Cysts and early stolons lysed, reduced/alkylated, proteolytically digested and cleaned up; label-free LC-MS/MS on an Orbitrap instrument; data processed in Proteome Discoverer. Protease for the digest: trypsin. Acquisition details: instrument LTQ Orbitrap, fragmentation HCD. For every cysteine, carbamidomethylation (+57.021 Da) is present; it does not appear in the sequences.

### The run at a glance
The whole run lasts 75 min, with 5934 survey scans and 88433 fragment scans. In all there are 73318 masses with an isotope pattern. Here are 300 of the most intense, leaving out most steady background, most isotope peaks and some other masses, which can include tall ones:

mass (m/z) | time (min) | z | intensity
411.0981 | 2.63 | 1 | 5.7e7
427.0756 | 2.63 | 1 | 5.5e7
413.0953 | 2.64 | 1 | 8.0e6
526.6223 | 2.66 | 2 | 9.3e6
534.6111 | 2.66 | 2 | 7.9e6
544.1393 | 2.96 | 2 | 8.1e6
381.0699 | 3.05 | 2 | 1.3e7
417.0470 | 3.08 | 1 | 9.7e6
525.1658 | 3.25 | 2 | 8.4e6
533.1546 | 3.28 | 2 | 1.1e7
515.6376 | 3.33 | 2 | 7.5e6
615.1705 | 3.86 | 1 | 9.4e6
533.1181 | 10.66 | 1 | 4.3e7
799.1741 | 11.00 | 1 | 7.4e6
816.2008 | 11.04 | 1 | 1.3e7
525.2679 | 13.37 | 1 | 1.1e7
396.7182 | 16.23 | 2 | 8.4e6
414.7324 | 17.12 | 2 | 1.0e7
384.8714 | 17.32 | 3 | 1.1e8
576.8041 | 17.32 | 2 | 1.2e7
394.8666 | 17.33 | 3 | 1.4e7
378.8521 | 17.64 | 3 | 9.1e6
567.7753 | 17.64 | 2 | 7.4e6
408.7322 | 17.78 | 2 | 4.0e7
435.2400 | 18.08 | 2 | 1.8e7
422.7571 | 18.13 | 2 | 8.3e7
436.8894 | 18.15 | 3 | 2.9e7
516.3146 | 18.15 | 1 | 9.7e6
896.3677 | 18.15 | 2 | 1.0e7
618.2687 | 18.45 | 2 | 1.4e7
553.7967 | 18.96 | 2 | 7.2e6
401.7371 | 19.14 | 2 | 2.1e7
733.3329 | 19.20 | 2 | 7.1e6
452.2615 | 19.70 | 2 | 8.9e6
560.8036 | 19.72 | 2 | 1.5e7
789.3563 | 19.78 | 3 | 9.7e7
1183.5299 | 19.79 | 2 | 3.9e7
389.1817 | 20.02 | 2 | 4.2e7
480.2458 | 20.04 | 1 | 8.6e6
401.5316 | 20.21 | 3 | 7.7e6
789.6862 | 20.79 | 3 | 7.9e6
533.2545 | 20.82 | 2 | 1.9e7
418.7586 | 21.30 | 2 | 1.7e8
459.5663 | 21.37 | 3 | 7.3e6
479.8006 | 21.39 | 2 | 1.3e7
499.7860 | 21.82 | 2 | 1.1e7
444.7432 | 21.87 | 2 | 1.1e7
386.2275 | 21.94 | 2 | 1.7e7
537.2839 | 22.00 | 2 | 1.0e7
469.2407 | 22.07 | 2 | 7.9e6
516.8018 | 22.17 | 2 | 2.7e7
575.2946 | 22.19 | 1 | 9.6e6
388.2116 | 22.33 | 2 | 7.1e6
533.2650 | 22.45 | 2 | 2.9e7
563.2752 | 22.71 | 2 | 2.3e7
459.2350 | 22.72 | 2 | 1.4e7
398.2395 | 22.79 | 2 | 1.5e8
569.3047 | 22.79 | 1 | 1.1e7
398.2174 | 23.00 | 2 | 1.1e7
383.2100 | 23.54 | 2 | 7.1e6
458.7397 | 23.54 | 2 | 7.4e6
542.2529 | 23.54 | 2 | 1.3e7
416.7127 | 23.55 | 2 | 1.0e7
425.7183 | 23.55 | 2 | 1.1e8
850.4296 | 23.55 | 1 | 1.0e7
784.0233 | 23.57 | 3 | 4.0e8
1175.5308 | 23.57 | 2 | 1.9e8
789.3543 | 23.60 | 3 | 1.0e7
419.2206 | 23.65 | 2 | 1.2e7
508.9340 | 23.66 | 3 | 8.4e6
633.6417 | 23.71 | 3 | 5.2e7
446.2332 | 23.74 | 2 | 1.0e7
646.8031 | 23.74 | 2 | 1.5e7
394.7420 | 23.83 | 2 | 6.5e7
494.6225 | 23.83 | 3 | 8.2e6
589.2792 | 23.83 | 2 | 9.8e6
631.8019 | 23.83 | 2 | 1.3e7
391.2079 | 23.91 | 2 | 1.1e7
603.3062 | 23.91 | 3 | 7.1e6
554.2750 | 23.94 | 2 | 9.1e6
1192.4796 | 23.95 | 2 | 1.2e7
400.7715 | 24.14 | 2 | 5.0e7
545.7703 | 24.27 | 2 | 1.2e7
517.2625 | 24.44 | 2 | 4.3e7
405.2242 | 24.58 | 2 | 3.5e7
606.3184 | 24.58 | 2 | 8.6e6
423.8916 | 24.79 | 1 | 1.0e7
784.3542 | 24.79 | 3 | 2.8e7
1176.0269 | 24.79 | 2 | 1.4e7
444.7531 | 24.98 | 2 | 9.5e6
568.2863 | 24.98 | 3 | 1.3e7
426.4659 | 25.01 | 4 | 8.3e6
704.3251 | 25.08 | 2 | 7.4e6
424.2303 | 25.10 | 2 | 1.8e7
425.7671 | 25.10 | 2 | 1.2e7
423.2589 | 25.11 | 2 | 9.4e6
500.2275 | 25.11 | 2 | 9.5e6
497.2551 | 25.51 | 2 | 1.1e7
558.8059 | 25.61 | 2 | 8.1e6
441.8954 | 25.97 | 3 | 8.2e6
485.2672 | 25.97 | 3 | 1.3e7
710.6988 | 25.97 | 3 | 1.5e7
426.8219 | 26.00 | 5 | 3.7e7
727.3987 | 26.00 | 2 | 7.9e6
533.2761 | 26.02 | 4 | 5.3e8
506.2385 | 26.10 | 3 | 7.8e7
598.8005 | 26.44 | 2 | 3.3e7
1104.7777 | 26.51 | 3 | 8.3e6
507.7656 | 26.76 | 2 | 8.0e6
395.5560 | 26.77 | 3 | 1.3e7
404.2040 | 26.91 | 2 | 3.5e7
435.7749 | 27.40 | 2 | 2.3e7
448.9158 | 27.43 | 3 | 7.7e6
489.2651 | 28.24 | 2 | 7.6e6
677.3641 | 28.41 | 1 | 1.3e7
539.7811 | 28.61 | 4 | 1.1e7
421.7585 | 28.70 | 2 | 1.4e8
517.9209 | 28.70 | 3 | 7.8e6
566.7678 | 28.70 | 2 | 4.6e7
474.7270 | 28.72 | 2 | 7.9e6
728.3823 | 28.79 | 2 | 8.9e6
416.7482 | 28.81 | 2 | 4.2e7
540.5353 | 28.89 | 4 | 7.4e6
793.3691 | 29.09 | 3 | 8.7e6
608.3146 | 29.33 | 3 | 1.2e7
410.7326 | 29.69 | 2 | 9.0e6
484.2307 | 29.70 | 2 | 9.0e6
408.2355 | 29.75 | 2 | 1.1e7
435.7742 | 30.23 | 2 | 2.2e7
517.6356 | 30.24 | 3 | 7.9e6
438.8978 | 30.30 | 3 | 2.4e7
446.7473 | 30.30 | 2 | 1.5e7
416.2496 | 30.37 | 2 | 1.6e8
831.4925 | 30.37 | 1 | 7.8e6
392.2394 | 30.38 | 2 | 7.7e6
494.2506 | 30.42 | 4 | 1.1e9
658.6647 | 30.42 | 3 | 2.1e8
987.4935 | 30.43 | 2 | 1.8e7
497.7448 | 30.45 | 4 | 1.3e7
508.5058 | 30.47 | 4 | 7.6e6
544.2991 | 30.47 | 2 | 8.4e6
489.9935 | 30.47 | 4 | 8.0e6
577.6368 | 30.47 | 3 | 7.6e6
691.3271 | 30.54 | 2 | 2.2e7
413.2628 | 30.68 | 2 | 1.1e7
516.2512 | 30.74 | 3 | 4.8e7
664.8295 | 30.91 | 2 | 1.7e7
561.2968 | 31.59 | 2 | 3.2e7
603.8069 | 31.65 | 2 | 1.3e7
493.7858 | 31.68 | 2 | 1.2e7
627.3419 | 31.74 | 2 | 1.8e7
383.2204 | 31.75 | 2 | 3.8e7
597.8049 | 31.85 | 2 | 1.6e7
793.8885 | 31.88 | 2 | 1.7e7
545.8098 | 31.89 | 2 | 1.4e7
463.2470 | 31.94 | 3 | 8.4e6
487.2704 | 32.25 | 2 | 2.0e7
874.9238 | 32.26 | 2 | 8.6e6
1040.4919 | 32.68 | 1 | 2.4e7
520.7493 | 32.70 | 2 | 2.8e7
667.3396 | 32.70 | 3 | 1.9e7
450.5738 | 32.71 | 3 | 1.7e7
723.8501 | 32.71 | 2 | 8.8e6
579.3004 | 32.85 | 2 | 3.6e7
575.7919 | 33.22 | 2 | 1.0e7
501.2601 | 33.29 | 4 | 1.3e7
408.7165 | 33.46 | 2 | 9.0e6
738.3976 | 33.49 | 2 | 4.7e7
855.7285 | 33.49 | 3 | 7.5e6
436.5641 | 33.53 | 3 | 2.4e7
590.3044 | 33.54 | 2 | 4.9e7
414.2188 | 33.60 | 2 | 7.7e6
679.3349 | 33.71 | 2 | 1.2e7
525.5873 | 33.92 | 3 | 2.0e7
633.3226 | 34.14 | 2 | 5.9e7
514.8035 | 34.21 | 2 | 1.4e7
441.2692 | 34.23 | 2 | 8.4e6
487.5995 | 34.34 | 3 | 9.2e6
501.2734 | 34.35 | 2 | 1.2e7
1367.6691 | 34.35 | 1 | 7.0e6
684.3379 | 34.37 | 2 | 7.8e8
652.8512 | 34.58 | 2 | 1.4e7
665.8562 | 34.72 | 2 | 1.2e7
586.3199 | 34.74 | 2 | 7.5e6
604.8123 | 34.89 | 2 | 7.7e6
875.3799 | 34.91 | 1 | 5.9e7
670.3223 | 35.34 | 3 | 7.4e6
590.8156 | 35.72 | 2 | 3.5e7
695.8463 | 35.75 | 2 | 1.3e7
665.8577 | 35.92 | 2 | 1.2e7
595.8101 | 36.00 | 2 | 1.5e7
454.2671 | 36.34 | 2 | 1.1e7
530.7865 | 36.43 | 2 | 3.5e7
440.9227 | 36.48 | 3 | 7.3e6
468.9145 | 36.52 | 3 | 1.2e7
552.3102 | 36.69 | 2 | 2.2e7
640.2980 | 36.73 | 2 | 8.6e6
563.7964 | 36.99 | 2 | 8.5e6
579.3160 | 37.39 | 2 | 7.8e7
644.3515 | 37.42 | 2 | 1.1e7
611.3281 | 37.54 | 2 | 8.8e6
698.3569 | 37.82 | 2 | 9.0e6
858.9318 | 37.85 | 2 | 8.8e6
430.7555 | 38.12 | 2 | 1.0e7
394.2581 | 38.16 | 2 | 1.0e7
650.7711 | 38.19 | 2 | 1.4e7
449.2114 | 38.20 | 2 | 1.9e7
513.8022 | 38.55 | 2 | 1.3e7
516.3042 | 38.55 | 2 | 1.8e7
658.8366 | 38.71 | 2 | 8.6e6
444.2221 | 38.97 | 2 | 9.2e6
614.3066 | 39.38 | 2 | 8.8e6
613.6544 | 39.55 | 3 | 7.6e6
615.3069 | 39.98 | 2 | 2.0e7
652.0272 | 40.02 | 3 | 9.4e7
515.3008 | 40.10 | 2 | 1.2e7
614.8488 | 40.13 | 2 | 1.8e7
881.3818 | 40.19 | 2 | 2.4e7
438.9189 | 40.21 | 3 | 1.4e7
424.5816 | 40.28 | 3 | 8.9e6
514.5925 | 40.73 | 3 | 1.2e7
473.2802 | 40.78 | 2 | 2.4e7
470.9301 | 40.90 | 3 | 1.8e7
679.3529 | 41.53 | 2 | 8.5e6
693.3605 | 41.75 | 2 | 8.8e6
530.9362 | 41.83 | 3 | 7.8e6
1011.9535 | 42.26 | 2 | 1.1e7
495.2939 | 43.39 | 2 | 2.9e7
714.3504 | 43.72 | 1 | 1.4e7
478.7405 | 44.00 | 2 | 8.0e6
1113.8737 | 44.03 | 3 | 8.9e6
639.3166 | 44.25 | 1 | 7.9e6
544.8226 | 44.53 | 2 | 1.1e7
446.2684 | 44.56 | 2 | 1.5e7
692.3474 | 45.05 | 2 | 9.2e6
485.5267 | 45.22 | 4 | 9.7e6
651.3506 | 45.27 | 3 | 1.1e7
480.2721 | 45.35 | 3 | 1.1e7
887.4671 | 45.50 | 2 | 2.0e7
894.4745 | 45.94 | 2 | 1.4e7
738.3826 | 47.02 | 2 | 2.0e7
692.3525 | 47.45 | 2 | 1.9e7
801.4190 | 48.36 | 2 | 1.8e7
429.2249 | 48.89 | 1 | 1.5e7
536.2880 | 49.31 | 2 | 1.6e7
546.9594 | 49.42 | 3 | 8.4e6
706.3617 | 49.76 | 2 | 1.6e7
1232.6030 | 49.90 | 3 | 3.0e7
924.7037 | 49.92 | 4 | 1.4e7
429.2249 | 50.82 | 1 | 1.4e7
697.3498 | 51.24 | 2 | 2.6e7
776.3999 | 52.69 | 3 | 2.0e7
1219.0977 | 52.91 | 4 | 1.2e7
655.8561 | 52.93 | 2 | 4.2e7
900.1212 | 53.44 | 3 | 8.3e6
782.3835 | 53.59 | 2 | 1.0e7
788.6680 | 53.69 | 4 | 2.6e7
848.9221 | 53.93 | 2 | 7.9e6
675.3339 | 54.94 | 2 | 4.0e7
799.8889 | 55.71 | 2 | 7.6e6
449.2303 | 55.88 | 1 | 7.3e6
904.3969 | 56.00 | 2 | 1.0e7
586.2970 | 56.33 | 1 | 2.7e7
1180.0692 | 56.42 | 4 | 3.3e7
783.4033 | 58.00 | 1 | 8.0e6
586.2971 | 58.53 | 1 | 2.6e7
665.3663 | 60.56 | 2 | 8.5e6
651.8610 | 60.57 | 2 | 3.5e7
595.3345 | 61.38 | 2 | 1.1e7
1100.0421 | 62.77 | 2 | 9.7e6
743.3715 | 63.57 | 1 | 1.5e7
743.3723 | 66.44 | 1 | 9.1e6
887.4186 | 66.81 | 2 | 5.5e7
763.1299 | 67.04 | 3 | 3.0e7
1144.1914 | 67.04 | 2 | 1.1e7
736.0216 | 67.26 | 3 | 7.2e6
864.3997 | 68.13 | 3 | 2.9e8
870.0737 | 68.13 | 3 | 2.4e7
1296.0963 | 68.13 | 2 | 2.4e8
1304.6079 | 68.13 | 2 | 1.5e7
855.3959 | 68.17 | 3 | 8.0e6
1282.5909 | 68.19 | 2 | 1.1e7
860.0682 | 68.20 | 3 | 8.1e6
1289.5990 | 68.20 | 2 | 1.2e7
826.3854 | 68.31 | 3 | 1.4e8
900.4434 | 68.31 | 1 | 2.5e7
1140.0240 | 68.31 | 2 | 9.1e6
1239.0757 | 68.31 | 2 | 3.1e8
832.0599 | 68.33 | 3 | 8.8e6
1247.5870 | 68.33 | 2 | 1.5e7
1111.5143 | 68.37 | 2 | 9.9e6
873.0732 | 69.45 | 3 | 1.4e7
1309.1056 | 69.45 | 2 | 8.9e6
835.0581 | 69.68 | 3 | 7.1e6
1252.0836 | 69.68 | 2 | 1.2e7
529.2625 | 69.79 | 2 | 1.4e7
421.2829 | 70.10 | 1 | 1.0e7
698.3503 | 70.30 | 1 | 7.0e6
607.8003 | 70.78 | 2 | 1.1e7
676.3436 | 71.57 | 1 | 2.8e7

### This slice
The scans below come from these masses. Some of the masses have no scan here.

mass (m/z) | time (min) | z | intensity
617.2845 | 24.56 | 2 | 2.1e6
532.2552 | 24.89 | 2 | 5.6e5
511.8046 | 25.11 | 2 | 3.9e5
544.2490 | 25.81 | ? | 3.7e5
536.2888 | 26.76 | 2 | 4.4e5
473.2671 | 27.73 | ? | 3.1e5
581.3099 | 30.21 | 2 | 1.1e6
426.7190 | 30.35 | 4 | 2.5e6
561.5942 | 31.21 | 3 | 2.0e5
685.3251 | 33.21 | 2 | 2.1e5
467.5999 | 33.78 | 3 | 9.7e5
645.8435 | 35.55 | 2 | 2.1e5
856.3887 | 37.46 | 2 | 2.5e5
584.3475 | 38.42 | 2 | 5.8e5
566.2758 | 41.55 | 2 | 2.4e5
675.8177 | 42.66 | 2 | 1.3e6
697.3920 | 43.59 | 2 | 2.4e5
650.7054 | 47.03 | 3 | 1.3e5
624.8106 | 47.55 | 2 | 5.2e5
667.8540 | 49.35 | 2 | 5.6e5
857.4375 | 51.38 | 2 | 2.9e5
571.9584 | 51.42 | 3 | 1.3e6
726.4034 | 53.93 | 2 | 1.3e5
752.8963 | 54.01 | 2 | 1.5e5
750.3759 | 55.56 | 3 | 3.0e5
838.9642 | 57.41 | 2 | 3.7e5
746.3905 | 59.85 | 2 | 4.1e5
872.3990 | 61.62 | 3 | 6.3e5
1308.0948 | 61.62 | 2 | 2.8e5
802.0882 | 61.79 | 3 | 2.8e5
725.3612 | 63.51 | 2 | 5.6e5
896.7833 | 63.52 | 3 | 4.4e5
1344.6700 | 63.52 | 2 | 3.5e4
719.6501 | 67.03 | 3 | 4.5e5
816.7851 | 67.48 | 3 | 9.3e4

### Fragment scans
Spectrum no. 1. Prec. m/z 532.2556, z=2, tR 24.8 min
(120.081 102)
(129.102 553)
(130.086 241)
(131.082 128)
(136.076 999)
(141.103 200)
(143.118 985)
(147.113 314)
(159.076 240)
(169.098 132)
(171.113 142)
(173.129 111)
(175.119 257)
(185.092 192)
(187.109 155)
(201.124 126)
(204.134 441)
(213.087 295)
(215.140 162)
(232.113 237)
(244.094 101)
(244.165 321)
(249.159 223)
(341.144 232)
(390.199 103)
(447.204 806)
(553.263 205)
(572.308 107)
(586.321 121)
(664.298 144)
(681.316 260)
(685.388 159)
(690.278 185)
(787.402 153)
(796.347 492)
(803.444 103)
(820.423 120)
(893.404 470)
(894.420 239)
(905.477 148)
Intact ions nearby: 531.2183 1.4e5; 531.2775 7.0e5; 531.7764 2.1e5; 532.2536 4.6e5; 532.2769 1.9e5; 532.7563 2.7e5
Fragment ions: 129.102 [y1-H2O], 130.086 [y1-NH3], 136.076 [imm. Y], 143.118 [a2], 147.113 [y1], 171.113 [b2], 185.092 [int PD-CO], 187.109 [y2-NH3], 204.134 [y2], 213.087 [int PD], 244.094 [int DQ], 341.144 [int PDQ], 390.199 [y4], 447.204 [y8++], 553.263 [y5], 664.298 [y6-NH3], 681.316 [y6], 690.278 [int PDQYAD], 796.347 [y7], 893.404 [y8]
ID: GIPDQYADGK (0.99)

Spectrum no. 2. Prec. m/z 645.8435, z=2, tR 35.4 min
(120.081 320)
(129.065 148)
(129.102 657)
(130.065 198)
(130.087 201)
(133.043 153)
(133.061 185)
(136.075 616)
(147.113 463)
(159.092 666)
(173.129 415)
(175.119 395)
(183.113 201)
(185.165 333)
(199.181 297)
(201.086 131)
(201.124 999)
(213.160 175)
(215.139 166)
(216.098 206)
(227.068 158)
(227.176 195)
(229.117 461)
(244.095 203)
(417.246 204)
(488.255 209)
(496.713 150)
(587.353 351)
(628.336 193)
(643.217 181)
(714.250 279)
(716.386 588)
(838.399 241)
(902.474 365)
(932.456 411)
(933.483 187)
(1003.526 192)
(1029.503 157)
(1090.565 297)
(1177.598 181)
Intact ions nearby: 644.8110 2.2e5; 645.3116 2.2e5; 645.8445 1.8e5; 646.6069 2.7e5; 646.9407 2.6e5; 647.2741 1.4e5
Fragment ions: 129.102 [y1-H2O], 130.087 [y1-NH3], 147.113 [y1], 159.092 [imm. W], 173.129 [a2], 183.113 [b2-H2O], 201.124 [b2], 417.246 [y4], 587.353 [y6], 716.386 [y7], 902.474 [y8], 1003.526 [y9], 1090.565 [y10], 1177.598 [y11]
ID: LSSTWEGIQAAK (0.99)

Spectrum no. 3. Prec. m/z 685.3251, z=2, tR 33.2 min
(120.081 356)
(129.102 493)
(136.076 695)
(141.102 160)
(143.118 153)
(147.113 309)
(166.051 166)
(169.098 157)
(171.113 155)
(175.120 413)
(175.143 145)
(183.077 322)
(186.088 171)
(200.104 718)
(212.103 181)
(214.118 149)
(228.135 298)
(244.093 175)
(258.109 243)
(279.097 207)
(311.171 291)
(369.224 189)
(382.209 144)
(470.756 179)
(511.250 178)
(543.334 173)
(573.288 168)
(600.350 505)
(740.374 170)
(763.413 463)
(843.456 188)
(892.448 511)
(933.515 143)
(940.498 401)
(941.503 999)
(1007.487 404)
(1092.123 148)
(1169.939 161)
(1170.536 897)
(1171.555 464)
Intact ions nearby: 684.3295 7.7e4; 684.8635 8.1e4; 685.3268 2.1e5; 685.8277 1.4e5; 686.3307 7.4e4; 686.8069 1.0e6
Fragment ions: 136.076 [imm. Y], 175.120 [y1], 183.077 [b2-NH3], 200.104 [b2], 279.097 [int YD], 382.209 [y7++], 543.334 [y5], 600.350 [y6], 763.413 [y7], 892.448 [y8], 1007.487 [y9], 1170.536 [y10]
ID: AQYDEYGPSIAR (0.99)

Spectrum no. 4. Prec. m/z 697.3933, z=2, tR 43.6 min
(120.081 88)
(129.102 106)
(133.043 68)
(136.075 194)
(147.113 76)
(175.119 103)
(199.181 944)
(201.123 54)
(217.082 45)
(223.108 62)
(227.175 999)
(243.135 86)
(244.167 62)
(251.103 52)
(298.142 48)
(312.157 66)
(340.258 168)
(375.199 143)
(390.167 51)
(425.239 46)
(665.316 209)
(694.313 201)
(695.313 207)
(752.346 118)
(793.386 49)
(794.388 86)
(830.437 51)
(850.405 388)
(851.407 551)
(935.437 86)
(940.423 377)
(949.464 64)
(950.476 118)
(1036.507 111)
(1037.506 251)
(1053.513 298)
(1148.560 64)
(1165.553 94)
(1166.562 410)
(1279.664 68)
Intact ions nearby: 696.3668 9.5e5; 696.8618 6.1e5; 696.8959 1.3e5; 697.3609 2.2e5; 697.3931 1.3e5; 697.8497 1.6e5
Fragment ions: 129.102 [y1-H2O], 136.075 [imm. Y], 147.113 [y1], 199.181 [a2], 201.123 [int IS], 227.175 [b2], 340.258 [b3], 390.167 [int PYE], 665.316 [y5], 752.346 [y6], 940.423 [y8], 1053.513 [y9], 1279.664 [y11]
ID: LLIISTSPYEEK with an M+1 precursor (0.99)

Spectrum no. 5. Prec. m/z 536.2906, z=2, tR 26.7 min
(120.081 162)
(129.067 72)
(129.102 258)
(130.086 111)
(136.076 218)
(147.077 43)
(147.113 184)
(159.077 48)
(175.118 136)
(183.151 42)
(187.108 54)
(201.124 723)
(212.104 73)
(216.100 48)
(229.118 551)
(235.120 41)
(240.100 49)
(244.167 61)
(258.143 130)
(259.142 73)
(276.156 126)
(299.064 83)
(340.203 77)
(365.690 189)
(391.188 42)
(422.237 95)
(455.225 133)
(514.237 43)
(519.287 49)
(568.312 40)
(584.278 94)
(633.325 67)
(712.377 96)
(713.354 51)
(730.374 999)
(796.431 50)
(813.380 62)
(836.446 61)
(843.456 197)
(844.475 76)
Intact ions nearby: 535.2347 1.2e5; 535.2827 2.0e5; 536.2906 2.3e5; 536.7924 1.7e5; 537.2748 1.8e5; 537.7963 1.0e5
Fragment ions: 129.102 [y1-H2O], 130.086 [y1-NH3], 147.113 [y1], 201.124 [a2], 212.104 [int PN], 229.118 [b2], 258.143 [y2-H2O], 276.156 [y2], 365.690 [y6++], 391.188 [y3], 422.237 [y7++], 455.225 [int PNKD], 519.287 [y4], 633.325 [y5], 713.354 [y6-NH3], 730.374 [y6], 796.431 [b7], 843.456 [y7]
ID: DIIPNKDEK (0.99)

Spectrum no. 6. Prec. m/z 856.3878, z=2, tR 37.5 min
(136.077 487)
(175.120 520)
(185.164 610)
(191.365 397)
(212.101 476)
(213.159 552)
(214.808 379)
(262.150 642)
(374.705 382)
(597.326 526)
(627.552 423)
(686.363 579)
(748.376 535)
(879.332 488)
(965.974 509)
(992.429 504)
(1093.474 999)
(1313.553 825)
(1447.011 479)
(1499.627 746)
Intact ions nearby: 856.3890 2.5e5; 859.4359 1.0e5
Fragment ions: 136.077 [imm. Y], 175.120 [y1], 185.164 [a2], 213.159 [b2], 262.150 [y2], 879.332 [y7], 992.429 [y8], 1093.474 [y9], 1313.553 [y11], 1499.627 [y13]
ID: VLGEGYTLEDEEDSR (0.99)

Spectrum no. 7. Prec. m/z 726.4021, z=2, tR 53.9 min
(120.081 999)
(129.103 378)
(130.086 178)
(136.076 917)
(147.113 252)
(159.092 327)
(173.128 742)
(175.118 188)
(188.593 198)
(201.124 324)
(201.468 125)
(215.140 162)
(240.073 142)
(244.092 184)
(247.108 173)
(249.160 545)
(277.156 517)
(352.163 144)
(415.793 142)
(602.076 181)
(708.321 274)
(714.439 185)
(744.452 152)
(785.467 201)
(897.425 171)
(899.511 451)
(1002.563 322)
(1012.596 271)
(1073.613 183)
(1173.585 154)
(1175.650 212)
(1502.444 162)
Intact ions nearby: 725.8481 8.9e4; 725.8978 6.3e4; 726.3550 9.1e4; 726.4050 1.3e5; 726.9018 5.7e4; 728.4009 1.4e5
Fragment ions: 136.076 [imm. Y], 175.118 [y1], 249.160 [a2], 277.156 [b2], 714.439 [y6], 785.467 [y7], 899.511 [y8], 1012.596 [y9], 1175.650 [y10]
ID: YLYLNAIANQLR (0.99)

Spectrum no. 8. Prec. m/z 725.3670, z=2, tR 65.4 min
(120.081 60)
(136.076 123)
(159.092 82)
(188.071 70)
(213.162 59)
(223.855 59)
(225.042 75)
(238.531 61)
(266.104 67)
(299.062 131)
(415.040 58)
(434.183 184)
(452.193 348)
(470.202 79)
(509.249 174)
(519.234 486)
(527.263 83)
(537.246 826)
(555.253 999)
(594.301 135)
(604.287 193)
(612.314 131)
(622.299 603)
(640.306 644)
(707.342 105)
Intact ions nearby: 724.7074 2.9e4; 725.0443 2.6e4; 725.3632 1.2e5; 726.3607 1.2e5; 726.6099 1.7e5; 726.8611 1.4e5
Fragment ions: nothing assigned
ID: no confident match

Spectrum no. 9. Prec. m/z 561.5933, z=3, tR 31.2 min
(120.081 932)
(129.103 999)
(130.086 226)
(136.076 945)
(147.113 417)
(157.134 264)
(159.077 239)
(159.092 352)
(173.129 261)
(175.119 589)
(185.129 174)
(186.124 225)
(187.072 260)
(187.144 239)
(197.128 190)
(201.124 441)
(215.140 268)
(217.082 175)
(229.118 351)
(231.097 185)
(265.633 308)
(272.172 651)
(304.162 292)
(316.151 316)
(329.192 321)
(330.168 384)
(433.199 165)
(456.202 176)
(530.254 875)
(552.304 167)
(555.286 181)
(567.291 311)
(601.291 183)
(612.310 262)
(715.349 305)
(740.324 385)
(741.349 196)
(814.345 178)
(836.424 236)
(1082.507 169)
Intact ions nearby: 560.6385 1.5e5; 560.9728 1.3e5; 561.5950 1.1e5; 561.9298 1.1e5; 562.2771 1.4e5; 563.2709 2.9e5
Fragment ions: 120.081 [imm. F], 136.076 [imm. Y], 175.119 [y1], 265.633 [y4++], 304.162 [y2], 433.199 [y3], 530.254 [y4], 601.291 [y5], 715.349 [y6], 740.324 [b6]
ID: FKDYADIDNAPEER (0.99)

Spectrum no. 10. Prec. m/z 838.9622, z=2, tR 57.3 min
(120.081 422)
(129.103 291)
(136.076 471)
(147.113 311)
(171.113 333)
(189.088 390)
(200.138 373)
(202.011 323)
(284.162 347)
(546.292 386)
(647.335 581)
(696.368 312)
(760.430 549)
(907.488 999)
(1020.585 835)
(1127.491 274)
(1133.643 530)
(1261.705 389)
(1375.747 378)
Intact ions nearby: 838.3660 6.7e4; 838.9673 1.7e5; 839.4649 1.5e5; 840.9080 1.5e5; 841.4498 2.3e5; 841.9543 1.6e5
Fragment ions: 120.081 [imm. F], 129.103 [y1-H2O], 147.113 [y1], 171.113 [int IG], 189.088 [b2], 284.162 [b3-H2O], 546.292 [y5], 647.335 [y6], 760.430 [y7], 907.488 [y8], 1020.585 [y9], 1133.643 [y10], 1261.705 [y11], 1375.747 [y13]
ID: STIGGQLLFLTGQVDK (0.99)

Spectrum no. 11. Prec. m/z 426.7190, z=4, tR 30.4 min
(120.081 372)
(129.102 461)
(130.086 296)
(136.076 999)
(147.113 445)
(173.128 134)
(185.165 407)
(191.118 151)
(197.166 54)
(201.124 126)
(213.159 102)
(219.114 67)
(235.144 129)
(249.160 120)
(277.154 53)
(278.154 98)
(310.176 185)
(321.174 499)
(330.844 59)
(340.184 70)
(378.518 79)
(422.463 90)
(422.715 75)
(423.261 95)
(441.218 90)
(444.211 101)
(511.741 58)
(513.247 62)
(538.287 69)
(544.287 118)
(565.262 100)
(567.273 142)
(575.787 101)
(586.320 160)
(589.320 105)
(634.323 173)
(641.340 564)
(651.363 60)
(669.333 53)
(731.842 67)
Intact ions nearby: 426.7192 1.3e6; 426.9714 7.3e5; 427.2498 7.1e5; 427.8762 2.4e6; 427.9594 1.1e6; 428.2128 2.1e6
Fragment ions: 129.102 [y1-H2O], 130.086 [y1-NH3], 136.076 [imm. Y], 147.113 [y1], 278.154 [y2], 340.184 [b3-NH3], 422.463 [prec-NH3++++], 422.715 [prec-NH3++++ M+1], 441.218 [y3], 567.273 [b9-NH3++], 575.787 [b9++], 669.333 [y5], 731.842 [y11++]
ID: KIDQHLYHDLYMK (0.99)

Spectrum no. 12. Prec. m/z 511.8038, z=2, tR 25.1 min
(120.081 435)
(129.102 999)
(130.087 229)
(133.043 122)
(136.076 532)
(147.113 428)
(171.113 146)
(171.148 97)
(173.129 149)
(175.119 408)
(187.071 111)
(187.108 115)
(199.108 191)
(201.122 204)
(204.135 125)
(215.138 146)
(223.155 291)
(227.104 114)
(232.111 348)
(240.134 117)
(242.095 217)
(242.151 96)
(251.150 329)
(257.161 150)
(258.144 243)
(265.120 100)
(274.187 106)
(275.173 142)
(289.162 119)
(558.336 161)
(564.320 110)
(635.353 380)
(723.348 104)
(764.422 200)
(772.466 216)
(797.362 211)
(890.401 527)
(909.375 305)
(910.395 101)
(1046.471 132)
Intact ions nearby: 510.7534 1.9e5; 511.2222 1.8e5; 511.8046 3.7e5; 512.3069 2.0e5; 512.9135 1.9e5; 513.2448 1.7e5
Fragment ions: 129.102 [y1-H2O], 130.087 [y1-NH3], 147.113 [y1], 223.155 [a2], 251.150 [b2], 257.161 [y2-H2O], 258.144 [y2-NH3], 275.173 [y2], 564.320 [b5], 635.353 [b6], 772.466 [y7]
ID: HLAELAIQK (0.99)

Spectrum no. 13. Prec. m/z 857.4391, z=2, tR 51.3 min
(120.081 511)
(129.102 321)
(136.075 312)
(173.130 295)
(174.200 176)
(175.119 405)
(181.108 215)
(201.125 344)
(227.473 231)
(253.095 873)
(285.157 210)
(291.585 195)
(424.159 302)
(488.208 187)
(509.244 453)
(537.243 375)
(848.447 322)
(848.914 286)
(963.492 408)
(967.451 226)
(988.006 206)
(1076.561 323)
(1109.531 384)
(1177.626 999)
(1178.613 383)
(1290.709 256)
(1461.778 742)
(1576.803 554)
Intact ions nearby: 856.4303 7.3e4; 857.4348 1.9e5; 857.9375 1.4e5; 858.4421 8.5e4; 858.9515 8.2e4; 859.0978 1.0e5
Fragment ions: 120.081 [imm. F], 175.119 [y1], 424.159 [b4], 509.244 [a5], 537.243 [b5], 848.914 [prec-NH3++], 963.492 [y8], 1177.626 [y10], 1290.709 [y11], 1576.803 [y14]
ID: HNGDITLDNIFDIAR (0.95)

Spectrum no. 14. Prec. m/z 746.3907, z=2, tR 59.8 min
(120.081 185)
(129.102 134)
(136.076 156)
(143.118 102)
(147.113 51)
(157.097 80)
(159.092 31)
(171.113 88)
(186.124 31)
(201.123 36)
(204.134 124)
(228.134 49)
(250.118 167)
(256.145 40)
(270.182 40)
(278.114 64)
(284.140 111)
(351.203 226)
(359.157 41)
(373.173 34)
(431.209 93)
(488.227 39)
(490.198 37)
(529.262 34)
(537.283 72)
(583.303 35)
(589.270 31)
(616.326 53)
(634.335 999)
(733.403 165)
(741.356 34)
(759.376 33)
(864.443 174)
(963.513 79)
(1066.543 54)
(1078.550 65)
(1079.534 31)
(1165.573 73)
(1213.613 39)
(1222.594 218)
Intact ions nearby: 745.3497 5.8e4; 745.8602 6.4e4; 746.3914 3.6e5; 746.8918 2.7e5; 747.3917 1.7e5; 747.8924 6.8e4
Fragment ions: 120.081 [imm. F], 129.102 [a2], 143.118 [int GL-CO], 147.113 [y1], 157.097 [b2], 159.092 [imm. W], 171.113 [int GL], 186.124 [y2-H2O], 204.134 [y2], 228.134 [int GLG], 256.145 [int PW-CO], 270.182 [b3], 284.140 [int PW], 351.203 [y3], 359.157 [int GSDV], 373.173 [int LGSD], 431.209 [int PWF], 488.227 [int PWFG], 529.262 [b6], 537.283 [y4], 634.335 [y5], 733.403 [y6], 741.356 [b8-H2O], 759.376 [b8], 864.443 [y7], 963.513 [y8], 1078.550 [y9], 1165.573 [y10], 1222.594 [y11]
ID: VGLGSDVMVPWFGK (0.99)

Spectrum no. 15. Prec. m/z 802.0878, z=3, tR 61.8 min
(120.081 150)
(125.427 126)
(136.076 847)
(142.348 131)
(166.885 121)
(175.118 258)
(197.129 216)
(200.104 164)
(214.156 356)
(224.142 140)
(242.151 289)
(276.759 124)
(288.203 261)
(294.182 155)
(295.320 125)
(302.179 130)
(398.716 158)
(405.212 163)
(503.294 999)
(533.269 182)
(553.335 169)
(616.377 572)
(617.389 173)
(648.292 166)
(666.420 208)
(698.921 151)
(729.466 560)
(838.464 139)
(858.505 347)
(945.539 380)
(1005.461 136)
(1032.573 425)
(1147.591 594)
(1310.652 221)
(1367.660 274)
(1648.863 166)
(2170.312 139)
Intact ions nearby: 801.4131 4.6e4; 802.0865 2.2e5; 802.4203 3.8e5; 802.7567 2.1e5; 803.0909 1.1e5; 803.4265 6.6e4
Fragment ions: nothing assigned
ID: no peptide assigned

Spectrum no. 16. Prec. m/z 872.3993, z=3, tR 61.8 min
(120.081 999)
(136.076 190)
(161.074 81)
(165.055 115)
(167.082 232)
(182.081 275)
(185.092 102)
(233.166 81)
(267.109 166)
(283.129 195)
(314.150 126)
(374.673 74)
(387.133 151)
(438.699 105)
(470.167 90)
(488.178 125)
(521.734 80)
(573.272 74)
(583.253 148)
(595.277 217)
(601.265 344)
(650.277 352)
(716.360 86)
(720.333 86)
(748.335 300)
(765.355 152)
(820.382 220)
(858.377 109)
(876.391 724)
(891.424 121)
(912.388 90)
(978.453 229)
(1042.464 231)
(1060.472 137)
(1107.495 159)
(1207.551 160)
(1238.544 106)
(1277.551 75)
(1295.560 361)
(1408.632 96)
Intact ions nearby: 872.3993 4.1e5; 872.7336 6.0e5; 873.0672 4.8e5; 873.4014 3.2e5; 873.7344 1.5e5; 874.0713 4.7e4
Fragment ions: 120.081 [imm. F], 136.076 [imm. Y], 167.082 [int PS-H2O], 182.081 [y1], 185.092 [int PS], 267.109 [int HE], 283.129 [y2], 387.133 [b3], 470.167 [b4-H2O], 488.178 [b4], 573.272 [a5], 583.253 [b5-H2O], 601.265 [b5], 650.277 [y5], 716.360 [int PETLFQ], 748.335 [b6], 820.382 [y7], 858.377 [b7-H2O], 876.391 [b7], 891.424 [y8], 978.453 [y9], 1042.464 [b9-H2O], 1060.472 [b9], 1107.495 [y10], 1207.551 [b10], 1238.544 [y11], 1277.551 [y12-H2O], 1295.560 [y12], 1408.632 [y13]
ID: CPETLFQPSFIGMESAGIHETTY (0.99)

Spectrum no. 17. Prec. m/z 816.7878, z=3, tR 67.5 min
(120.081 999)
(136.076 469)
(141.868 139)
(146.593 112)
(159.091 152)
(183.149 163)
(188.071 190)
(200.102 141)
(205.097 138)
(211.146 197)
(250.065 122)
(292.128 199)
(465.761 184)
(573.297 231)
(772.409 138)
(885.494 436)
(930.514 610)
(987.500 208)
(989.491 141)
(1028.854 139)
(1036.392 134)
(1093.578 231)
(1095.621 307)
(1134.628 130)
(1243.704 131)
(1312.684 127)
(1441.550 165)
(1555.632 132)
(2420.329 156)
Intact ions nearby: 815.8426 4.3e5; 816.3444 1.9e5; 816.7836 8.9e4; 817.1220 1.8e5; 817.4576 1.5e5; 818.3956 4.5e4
Fragment ions: 120.081 [imm. F], 136.076 [imm. Y], 183.149 [int IP-CO], 211.146 [int IP], 465.761 [y8++], 573.297 [y5], 772.409 [b7], 885.494 [b8], 930.514 [y8], 1093.578 [y9], 1095.621 [b10]
ID: SPFLQAQIPLFLYPFLHTTSK (0.90)

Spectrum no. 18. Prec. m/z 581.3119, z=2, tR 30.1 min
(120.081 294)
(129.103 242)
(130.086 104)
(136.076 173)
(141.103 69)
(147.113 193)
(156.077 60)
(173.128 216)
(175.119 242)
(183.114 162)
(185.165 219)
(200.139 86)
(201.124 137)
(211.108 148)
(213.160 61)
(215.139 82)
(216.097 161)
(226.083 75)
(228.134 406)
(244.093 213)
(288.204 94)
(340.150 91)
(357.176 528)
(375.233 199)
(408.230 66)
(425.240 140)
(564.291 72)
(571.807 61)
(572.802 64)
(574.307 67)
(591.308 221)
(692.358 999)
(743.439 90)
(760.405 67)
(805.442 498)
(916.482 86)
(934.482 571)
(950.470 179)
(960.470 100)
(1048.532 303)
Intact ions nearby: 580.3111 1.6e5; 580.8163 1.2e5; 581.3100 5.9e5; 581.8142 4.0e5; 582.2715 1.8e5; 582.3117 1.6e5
Fragment ions: 173.128 [int SI-CO], 175.119 [y1], 183.114 [int SI-H2O], 200.139 [a2], 201.124 [int SI], 211.108 [b2-NH3], 215.139 [int IT], 216.097 [int NE-CO], 226.083 [int NE-H2O], 228.134 [b2], 244.093 [int NE], 288.204 [y2], 340.150 [b3-NH3], 357.176 [b3], 375.233 [y3], 572.802 [prec-NH3++], 591.308 [y5], 692.358 [y6], 805.442 [y7], 916.482 [y8-H2O], 934.482 [y8], 1048.532 [y9]
ID: INEITTDSIR (0.99)

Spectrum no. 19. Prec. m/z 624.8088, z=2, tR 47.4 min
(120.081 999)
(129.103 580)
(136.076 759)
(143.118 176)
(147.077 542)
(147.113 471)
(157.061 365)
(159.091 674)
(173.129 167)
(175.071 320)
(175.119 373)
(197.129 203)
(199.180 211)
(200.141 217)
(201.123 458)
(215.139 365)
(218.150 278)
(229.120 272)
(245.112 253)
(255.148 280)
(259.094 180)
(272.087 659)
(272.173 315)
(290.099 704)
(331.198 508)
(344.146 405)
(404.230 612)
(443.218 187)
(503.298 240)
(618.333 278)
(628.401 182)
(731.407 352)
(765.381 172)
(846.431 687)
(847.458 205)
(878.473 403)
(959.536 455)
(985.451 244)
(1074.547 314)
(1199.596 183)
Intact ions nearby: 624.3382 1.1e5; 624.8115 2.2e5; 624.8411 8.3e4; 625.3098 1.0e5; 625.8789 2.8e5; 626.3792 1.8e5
Fragment ions: 129.103 [y1-H2O], 147.077 [a2], 147.113 [y1], 157.061 [b2-H2O], 159.091 [imm. W], 175.071 [b2], 200.141 [y2-H2O], 201.123 [y2-NH3], 218.150 [y2], 229.120 [int DL], 272.087 [b3-H2O], 290.099 [b3], 344.146 [int DLD], 404.230 [y3], 443.218 [int DIDV], 503.298 [y4], 731.407 [y6], 846.431 [y7], 1074.547 [y9]
ID: SSDLDIDVWAK (0.99)

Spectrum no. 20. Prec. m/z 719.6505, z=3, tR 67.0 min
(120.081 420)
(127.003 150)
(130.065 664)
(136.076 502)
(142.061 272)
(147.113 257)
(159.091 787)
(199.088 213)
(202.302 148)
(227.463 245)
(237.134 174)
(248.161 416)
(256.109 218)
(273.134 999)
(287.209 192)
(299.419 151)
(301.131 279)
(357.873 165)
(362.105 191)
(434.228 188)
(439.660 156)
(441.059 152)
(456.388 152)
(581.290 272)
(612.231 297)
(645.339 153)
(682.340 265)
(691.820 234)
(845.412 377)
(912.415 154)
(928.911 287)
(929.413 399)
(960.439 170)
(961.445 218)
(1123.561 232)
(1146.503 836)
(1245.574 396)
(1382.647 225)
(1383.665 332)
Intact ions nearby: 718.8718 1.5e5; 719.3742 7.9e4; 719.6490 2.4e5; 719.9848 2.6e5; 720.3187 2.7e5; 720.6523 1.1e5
Fragment ions: 120.081 [imm. F], 136.076 [imm. Y], 147.113 [y1], 159.091 [imm. W], 237.134 [int HV], 248.161 [y2], 273.134 [a2], 301.131 [b2], 362.105 [int DDM], 434.228 [y4], 581.290 [y5], 682.340 [y6], 691.820 [y11++], 845.412 [y7], 928.911 [y15++], 929.413 [y15++ M+1], 960.439 [y8], 1146.503 [y9], 1245.574 [y10], 1382.647 [y11]
ID: NWDDMLHVWDYTFGETK (0.99)

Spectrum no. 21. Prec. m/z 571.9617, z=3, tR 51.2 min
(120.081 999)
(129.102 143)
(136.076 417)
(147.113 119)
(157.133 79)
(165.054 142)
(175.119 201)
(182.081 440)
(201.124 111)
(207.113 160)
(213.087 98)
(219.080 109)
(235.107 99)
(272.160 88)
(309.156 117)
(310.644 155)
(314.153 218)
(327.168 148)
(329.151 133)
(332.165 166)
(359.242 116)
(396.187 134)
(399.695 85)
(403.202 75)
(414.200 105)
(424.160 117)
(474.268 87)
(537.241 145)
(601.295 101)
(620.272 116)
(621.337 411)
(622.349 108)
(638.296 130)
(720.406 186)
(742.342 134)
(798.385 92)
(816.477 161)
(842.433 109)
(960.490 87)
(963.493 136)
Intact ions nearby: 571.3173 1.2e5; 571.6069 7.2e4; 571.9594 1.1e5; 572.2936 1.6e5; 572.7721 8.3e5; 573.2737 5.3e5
Same neutral mass as scan 13, in a different charge state and at about the same time. The peaks in common include that scan's b4, b5, y1 and y8.
Fragment ions: 120.081 [imm. F], 175.119 [y1], 310.644 [b6-H2O++], 359.242 [y3], 424.160 [b4], 474.268 [y4], 537.241 [b5], 620.272 [b6-H2O], 621.337 [y5], 638.296 [b6], 963.493 [y8]
ID: HNGDITLDNIFDIAR (0.99)

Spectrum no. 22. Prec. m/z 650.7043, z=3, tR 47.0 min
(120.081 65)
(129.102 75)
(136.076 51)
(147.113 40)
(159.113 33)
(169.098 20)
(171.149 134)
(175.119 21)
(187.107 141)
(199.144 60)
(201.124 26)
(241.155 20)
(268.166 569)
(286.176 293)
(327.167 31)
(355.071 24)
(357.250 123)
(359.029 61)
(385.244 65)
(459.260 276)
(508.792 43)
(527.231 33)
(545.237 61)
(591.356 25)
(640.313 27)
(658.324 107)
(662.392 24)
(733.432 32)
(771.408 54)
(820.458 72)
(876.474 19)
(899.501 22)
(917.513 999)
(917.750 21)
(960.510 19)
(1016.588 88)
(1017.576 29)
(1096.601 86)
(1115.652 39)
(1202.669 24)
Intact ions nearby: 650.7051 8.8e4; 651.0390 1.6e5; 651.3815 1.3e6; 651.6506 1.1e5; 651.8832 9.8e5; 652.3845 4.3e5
Fragment ions: nothing assigned
ID: unknown

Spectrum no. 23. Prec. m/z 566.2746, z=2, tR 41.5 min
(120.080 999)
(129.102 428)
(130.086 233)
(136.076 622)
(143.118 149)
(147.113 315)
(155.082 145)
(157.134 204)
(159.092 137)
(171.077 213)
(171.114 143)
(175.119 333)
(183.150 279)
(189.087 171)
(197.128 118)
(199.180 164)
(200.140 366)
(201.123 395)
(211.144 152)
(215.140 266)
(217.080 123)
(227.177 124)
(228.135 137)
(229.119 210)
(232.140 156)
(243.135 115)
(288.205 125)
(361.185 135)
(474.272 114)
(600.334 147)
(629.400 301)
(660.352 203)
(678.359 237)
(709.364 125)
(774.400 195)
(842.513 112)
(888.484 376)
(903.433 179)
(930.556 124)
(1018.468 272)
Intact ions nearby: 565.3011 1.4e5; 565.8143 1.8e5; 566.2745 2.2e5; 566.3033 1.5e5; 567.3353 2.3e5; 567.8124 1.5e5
Fragment ions: 159.092 [imm. W], 175.119 [y1], 201.123 [a2], 229.119 [b2], 232.140 [y2], 361.185 [y3], 474.272 [y4], 660.352 [y5], 774.400 [y6], 903.433 [y7], 1018.468 [y8]
ID: IDENWLEGR (0.99)

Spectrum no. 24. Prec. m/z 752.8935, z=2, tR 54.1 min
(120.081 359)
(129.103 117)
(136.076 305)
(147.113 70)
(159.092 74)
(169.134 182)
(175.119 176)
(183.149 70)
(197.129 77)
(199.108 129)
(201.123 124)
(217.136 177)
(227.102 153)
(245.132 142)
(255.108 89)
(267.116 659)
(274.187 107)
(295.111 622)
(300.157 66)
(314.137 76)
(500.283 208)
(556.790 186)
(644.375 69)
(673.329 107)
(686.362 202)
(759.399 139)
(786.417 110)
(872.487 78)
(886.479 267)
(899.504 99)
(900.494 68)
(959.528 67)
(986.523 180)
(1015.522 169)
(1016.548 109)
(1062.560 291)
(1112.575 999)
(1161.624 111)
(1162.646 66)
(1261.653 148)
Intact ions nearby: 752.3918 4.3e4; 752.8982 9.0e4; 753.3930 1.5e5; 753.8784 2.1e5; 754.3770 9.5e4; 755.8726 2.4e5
Fragment ions: 136.076 [imm. Y], 175.119 [y1], 255.108 [b3-H2O], 673.329 [y5], 786.417 [y6], 899.504 [y7], 1062.560 [y8], 1161.624 [y9]
ID: GNTAVYLLYAYTR (0.99)

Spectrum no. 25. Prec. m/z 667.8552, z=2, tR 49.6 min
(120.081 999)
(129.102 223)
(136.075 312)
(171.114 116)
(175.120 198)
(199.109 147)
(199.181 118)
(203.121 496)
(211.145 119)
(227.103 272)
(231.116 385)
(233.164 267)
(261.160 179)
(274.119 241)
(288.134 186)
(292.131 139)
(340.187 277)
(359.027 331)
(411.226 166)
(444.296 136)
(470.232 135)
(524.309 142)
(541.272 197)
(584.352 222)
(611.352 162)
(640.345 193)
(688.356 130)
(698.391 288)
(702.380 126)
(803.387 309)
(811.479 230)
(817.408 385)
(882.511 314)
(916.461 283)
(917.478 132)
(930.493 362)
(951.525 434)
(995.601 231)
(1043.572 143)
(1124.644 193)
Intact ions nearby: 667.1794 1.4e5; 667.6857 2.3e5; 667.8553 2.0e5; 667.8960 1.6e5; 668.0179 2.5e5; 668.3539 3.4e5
Fragment ions: nothing assigned
ID: unidentified

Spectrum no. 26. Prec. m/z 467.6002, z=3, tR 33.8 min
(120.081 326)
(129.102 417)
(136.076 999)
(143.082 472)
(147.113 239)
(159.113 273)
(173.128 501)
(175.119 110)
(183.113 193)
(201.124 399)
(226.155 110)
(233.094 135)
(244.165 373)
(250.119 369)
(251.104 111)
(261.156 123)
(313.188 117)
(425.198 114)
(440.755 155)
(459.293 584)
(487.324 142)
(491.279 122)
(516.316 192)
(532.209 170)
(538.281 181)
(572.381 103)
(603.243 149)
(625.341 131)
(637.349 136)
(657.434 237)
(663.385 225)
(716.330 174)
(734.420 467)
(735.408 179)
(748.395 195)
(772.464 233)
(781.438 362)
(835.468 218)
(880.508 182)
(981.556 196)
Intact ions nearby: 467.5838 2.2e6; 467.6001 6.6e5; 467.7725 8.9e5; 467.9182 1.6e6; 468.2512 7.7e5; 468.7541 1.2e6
Fragment ions: 129.102 [y1-H2O], 147.113 [y1], 459.293 [y4], 532.209 [b4], 572.381 [y5], 716.330 [b6]
ID: ICEEIAIIPSKK (0.90)

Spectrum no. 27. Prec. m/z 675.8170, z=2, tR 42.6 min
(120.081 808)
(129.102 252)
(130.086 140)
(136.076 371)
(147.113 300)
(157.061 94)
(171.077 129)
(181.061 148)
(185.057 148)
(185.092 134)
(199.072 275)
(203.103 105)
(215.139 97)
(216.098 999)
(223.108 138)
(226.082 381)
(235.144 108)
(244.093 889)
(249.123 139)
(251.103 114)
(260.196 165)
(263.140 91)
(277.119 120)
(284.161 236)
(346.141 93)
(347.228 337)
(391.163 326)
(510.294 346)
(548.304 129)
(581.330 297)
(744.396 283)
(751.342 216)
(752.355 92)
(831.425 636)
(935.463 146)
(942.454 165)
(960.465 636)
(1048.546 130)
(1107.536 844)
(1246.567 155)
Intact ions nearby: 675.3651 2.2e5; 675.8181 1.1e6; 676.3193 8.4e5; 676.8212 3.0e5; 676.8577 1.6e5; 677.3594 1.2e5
Fragment ions: 120.081 [imm. F], 129.102 [y1-H2O], 130.086 [y1-NH3], 136.076 [imm. Y], 147.113 [y1], 216.098 [a2], 223.108 [int SY-CO], 226.082 [b2-H2O], 244.093 [b2], 249.123 [int EF-CO], 251.103 [int SY], 260.196 [y2], 277.119 [int EF], 347.228 [y3], 391.163 [b3], 510.294 [y4], 581.330 [y5], 744.396 [y6], 831.425 [y7], 942.454 [y8-H2O], 960.465 [y8], 1107.536 [y9]
ID: NEFESYAYSLK (0.99)

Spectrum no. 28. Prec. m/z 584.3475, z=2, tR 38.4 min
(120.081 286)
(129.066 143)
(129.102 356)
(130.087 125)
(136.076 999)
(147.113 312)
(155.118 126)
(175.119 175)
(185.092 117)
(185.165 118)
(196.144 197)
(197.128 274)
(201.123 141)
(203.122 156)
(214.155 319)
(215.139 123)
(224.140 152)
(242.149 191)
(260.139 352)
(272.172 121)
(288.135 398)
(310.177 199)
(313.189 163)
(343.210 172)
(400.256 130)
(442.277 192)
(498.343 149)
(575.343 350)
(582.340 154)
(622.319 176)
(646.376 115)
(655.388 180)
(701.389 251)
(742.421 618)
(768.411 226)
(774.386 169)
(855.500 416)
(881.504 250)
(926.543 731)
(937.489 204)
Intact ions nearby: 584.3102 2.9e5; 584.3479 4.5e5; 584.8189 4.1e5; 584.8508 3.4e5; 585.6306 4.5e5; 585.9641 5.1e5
Fragment ions: 175.119 [y1], 214.155 [a2], 224.140 [b2-H2O], 242.149 [b2], 272.172 [y2], 313.189 [b3], 343.210 [y3], 442.277 [y4], 575.343 [prec-H2O++], 655.388 [y6], 742.421 [y7], 855.500 [y8], 926.543 [y9]
ID: QLALSNVVAPR (0.99)

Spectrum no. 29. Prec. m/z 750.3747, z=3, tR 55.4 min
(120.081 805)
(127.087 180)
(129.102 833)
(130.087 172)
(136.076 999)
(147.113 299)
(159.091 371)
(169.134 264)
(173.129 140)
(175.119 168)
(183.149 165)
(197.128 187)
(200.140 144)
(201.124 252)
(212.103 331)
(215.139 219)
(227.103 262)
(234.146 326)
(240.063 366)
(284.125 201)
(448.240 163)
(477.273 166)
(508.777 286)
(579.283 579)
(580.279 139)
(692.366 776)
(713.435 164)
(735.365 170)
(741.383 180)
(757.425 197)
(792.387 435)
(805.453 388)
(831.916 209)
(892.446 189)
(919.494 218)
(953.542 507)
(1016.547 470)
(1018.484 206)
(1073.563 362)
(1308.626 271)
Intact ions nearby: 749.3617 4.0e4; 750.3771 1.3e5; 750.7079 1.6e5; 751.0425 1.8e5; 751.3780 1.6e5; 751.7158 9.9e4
Fragment ions: 120.081 [imm. F], 129.102 [y1-H2O], 130.087 [y1-NH3], 147.113 [y1], 159.091 [imm. W], 212.103 [int PN], 227.103 [int PE], 234.146 [y2], 284.125 [int GPE], 448.240 [y4], 508.777 [y9++], 692.366 [y6], 735.365 [b5], 792.387 [b6], 805.453 [y7], 892.446 [b16-H2O++], 919.494 [y8], 1016.547 [y9], 1018.484 [b8], 1073.563 [y10]
ID: KIWCFGPEGTGPNLMIDVSK (0.95)

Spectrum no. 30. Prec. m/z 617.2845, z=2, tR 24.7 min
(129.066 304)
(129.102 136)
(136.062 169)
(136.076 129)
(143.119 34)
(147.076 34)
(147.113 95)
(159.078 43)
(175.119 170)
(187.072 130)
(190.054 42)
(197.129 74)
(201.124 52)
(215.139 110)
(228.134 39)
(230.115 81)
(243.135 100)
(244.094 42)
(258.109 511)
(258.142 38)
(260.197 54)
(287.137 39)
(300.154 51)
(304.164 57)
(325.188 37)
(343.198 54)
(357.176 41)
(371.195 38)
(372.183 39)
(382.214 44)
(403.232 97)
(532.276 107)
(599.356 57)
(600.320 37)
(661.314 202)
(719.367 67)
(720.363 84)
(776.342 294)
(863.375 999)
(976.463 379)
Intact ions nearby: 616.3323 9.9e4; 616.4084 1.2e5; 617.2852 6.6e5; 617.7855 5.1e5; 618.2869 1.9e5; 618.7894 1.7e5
Fragment ions: 129.066 [b2], 159.078 [int GE-CO], 175.119 [y1], 187.072 [int GE], 197.129 [int LT-H2O], 215.139 [int LT], 230.115 [a3], 243.135 [int EL], 258.109 [b3], 300.154 [int GEL], 343.198 [a4], 371.195 [b4], 863.375 [y7], 976.463 [y8]
ID: AGELTDEEVDR (0.55)

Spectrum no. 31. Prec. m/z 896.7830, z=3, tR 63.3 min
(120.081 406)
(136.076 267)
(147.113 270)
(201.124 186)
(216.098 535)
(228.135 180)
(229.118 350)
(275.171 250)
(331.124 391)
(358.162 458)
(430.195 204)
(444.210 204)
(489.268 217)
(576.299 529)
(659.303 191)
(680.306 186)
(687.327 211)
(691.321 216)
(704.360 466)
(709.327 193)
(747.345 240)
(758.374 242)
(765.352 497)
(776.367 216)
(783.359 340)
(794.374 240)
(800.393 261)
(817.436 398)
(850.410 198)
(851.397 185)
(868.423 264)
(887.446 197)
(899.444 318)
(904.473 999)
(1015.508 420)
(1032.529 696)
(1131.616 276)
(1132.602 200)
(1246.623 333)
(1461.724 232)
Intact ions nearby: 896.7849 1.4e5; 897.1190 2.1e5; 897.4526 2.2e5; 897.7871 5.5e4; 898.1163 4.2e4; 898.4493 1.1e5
Fragment ions: 147.113 [y1], 201.124 [a2], 216.098 [int SQ], 228.135 [int QV], 229.118 [b2], 275.171 [y2], 331.124 [int SQD], 358.162 [b3], 430.195 [int SQDV], 444.210 [int ELSN], 489.268 [y4], 576.299 [y5], 687.327 [y6-NH3], 704.360 [y6], 783.359 [b7-NH3], 800.393 [b7], 817.436 [y7], 887.446 [y8-NH3], 899.444 [b8], 904.473 [y8], 1015.508 [y9-NH3], 1032.529 [y9], 1131.616 [y10], 1246.623 [y11], 1461.724 [y13]
ID: LDELSNQVSQLSQDVQSLQSDVQK (0.99)

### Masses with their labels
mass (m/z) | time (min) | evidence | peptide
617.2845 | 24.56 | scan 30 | AGELTDEEVDR (uncertain)
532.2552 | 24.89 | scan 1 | GIPDQYADGK
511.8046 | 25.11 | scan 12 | HLAELAIQK
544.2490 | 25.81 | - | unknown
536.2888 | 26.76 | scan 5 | DIIPNKDEK
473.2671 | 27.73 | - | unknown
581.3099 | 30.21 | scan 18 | INEITTDSIR
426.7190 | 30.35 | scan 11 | KIDQHLYHDLYMK
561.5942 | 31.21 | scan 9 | FKDYADIDNAPEER
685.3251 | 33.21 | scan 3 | AQYDEYGPSIAR
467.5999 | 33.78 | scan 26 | ICEEIAIIPSKK
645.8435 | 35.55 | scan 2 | LSSTWEGIQAAK
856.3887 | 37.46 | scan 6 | VLGEGYTLEDEEDSR
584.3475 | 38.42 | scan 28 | QLALSNVVAPR
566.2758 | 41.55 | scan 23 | IDENWLEGR
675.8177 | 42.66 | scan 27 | NEFESYAYSLK
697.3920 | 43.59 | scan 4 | LLIISTSPYEEK with an M+1 precursor
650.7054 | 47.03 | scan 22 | unknown
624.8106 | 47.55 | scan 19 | SSDLDIDVWAK
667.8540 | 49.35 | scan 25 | unknown
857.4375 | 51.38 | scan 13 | HNGDITLDNIFDIAR
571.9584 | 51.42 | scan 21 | HNGDITLDNIFDIAR
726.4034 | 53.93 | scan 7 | YLYLNAIANQLR
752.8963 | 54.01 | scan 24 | GNTAVYLLYAYTR
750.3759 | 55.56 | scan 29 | KIWCFGPEGTGPNLMIDVSK
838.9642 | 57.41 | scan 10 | STIGGQLLFLTGQVDK
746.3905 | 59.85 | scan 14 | VGLGSDVMVPWFGK
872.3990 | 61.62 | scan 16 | CPETLFQPSFIGMESAGIHETTY
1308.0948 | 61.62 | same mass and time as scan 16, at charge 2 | CPETLFQPSFIGMESAGIHETTY
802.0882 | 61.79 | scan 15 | unknown
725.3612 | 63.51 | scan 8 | unknown
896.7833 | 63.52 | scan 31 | LDELSNQVSQLSQDVQSLQSDVQK
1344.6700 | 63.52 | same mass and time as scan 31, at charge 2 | LDELSNQVSQLSQDVQSLQSDVQK
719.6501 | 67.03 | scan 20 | NWDDMLHVWDYTFGETK
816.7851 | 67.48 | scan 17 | SPFLQAQIPLFLYPFLHTTSK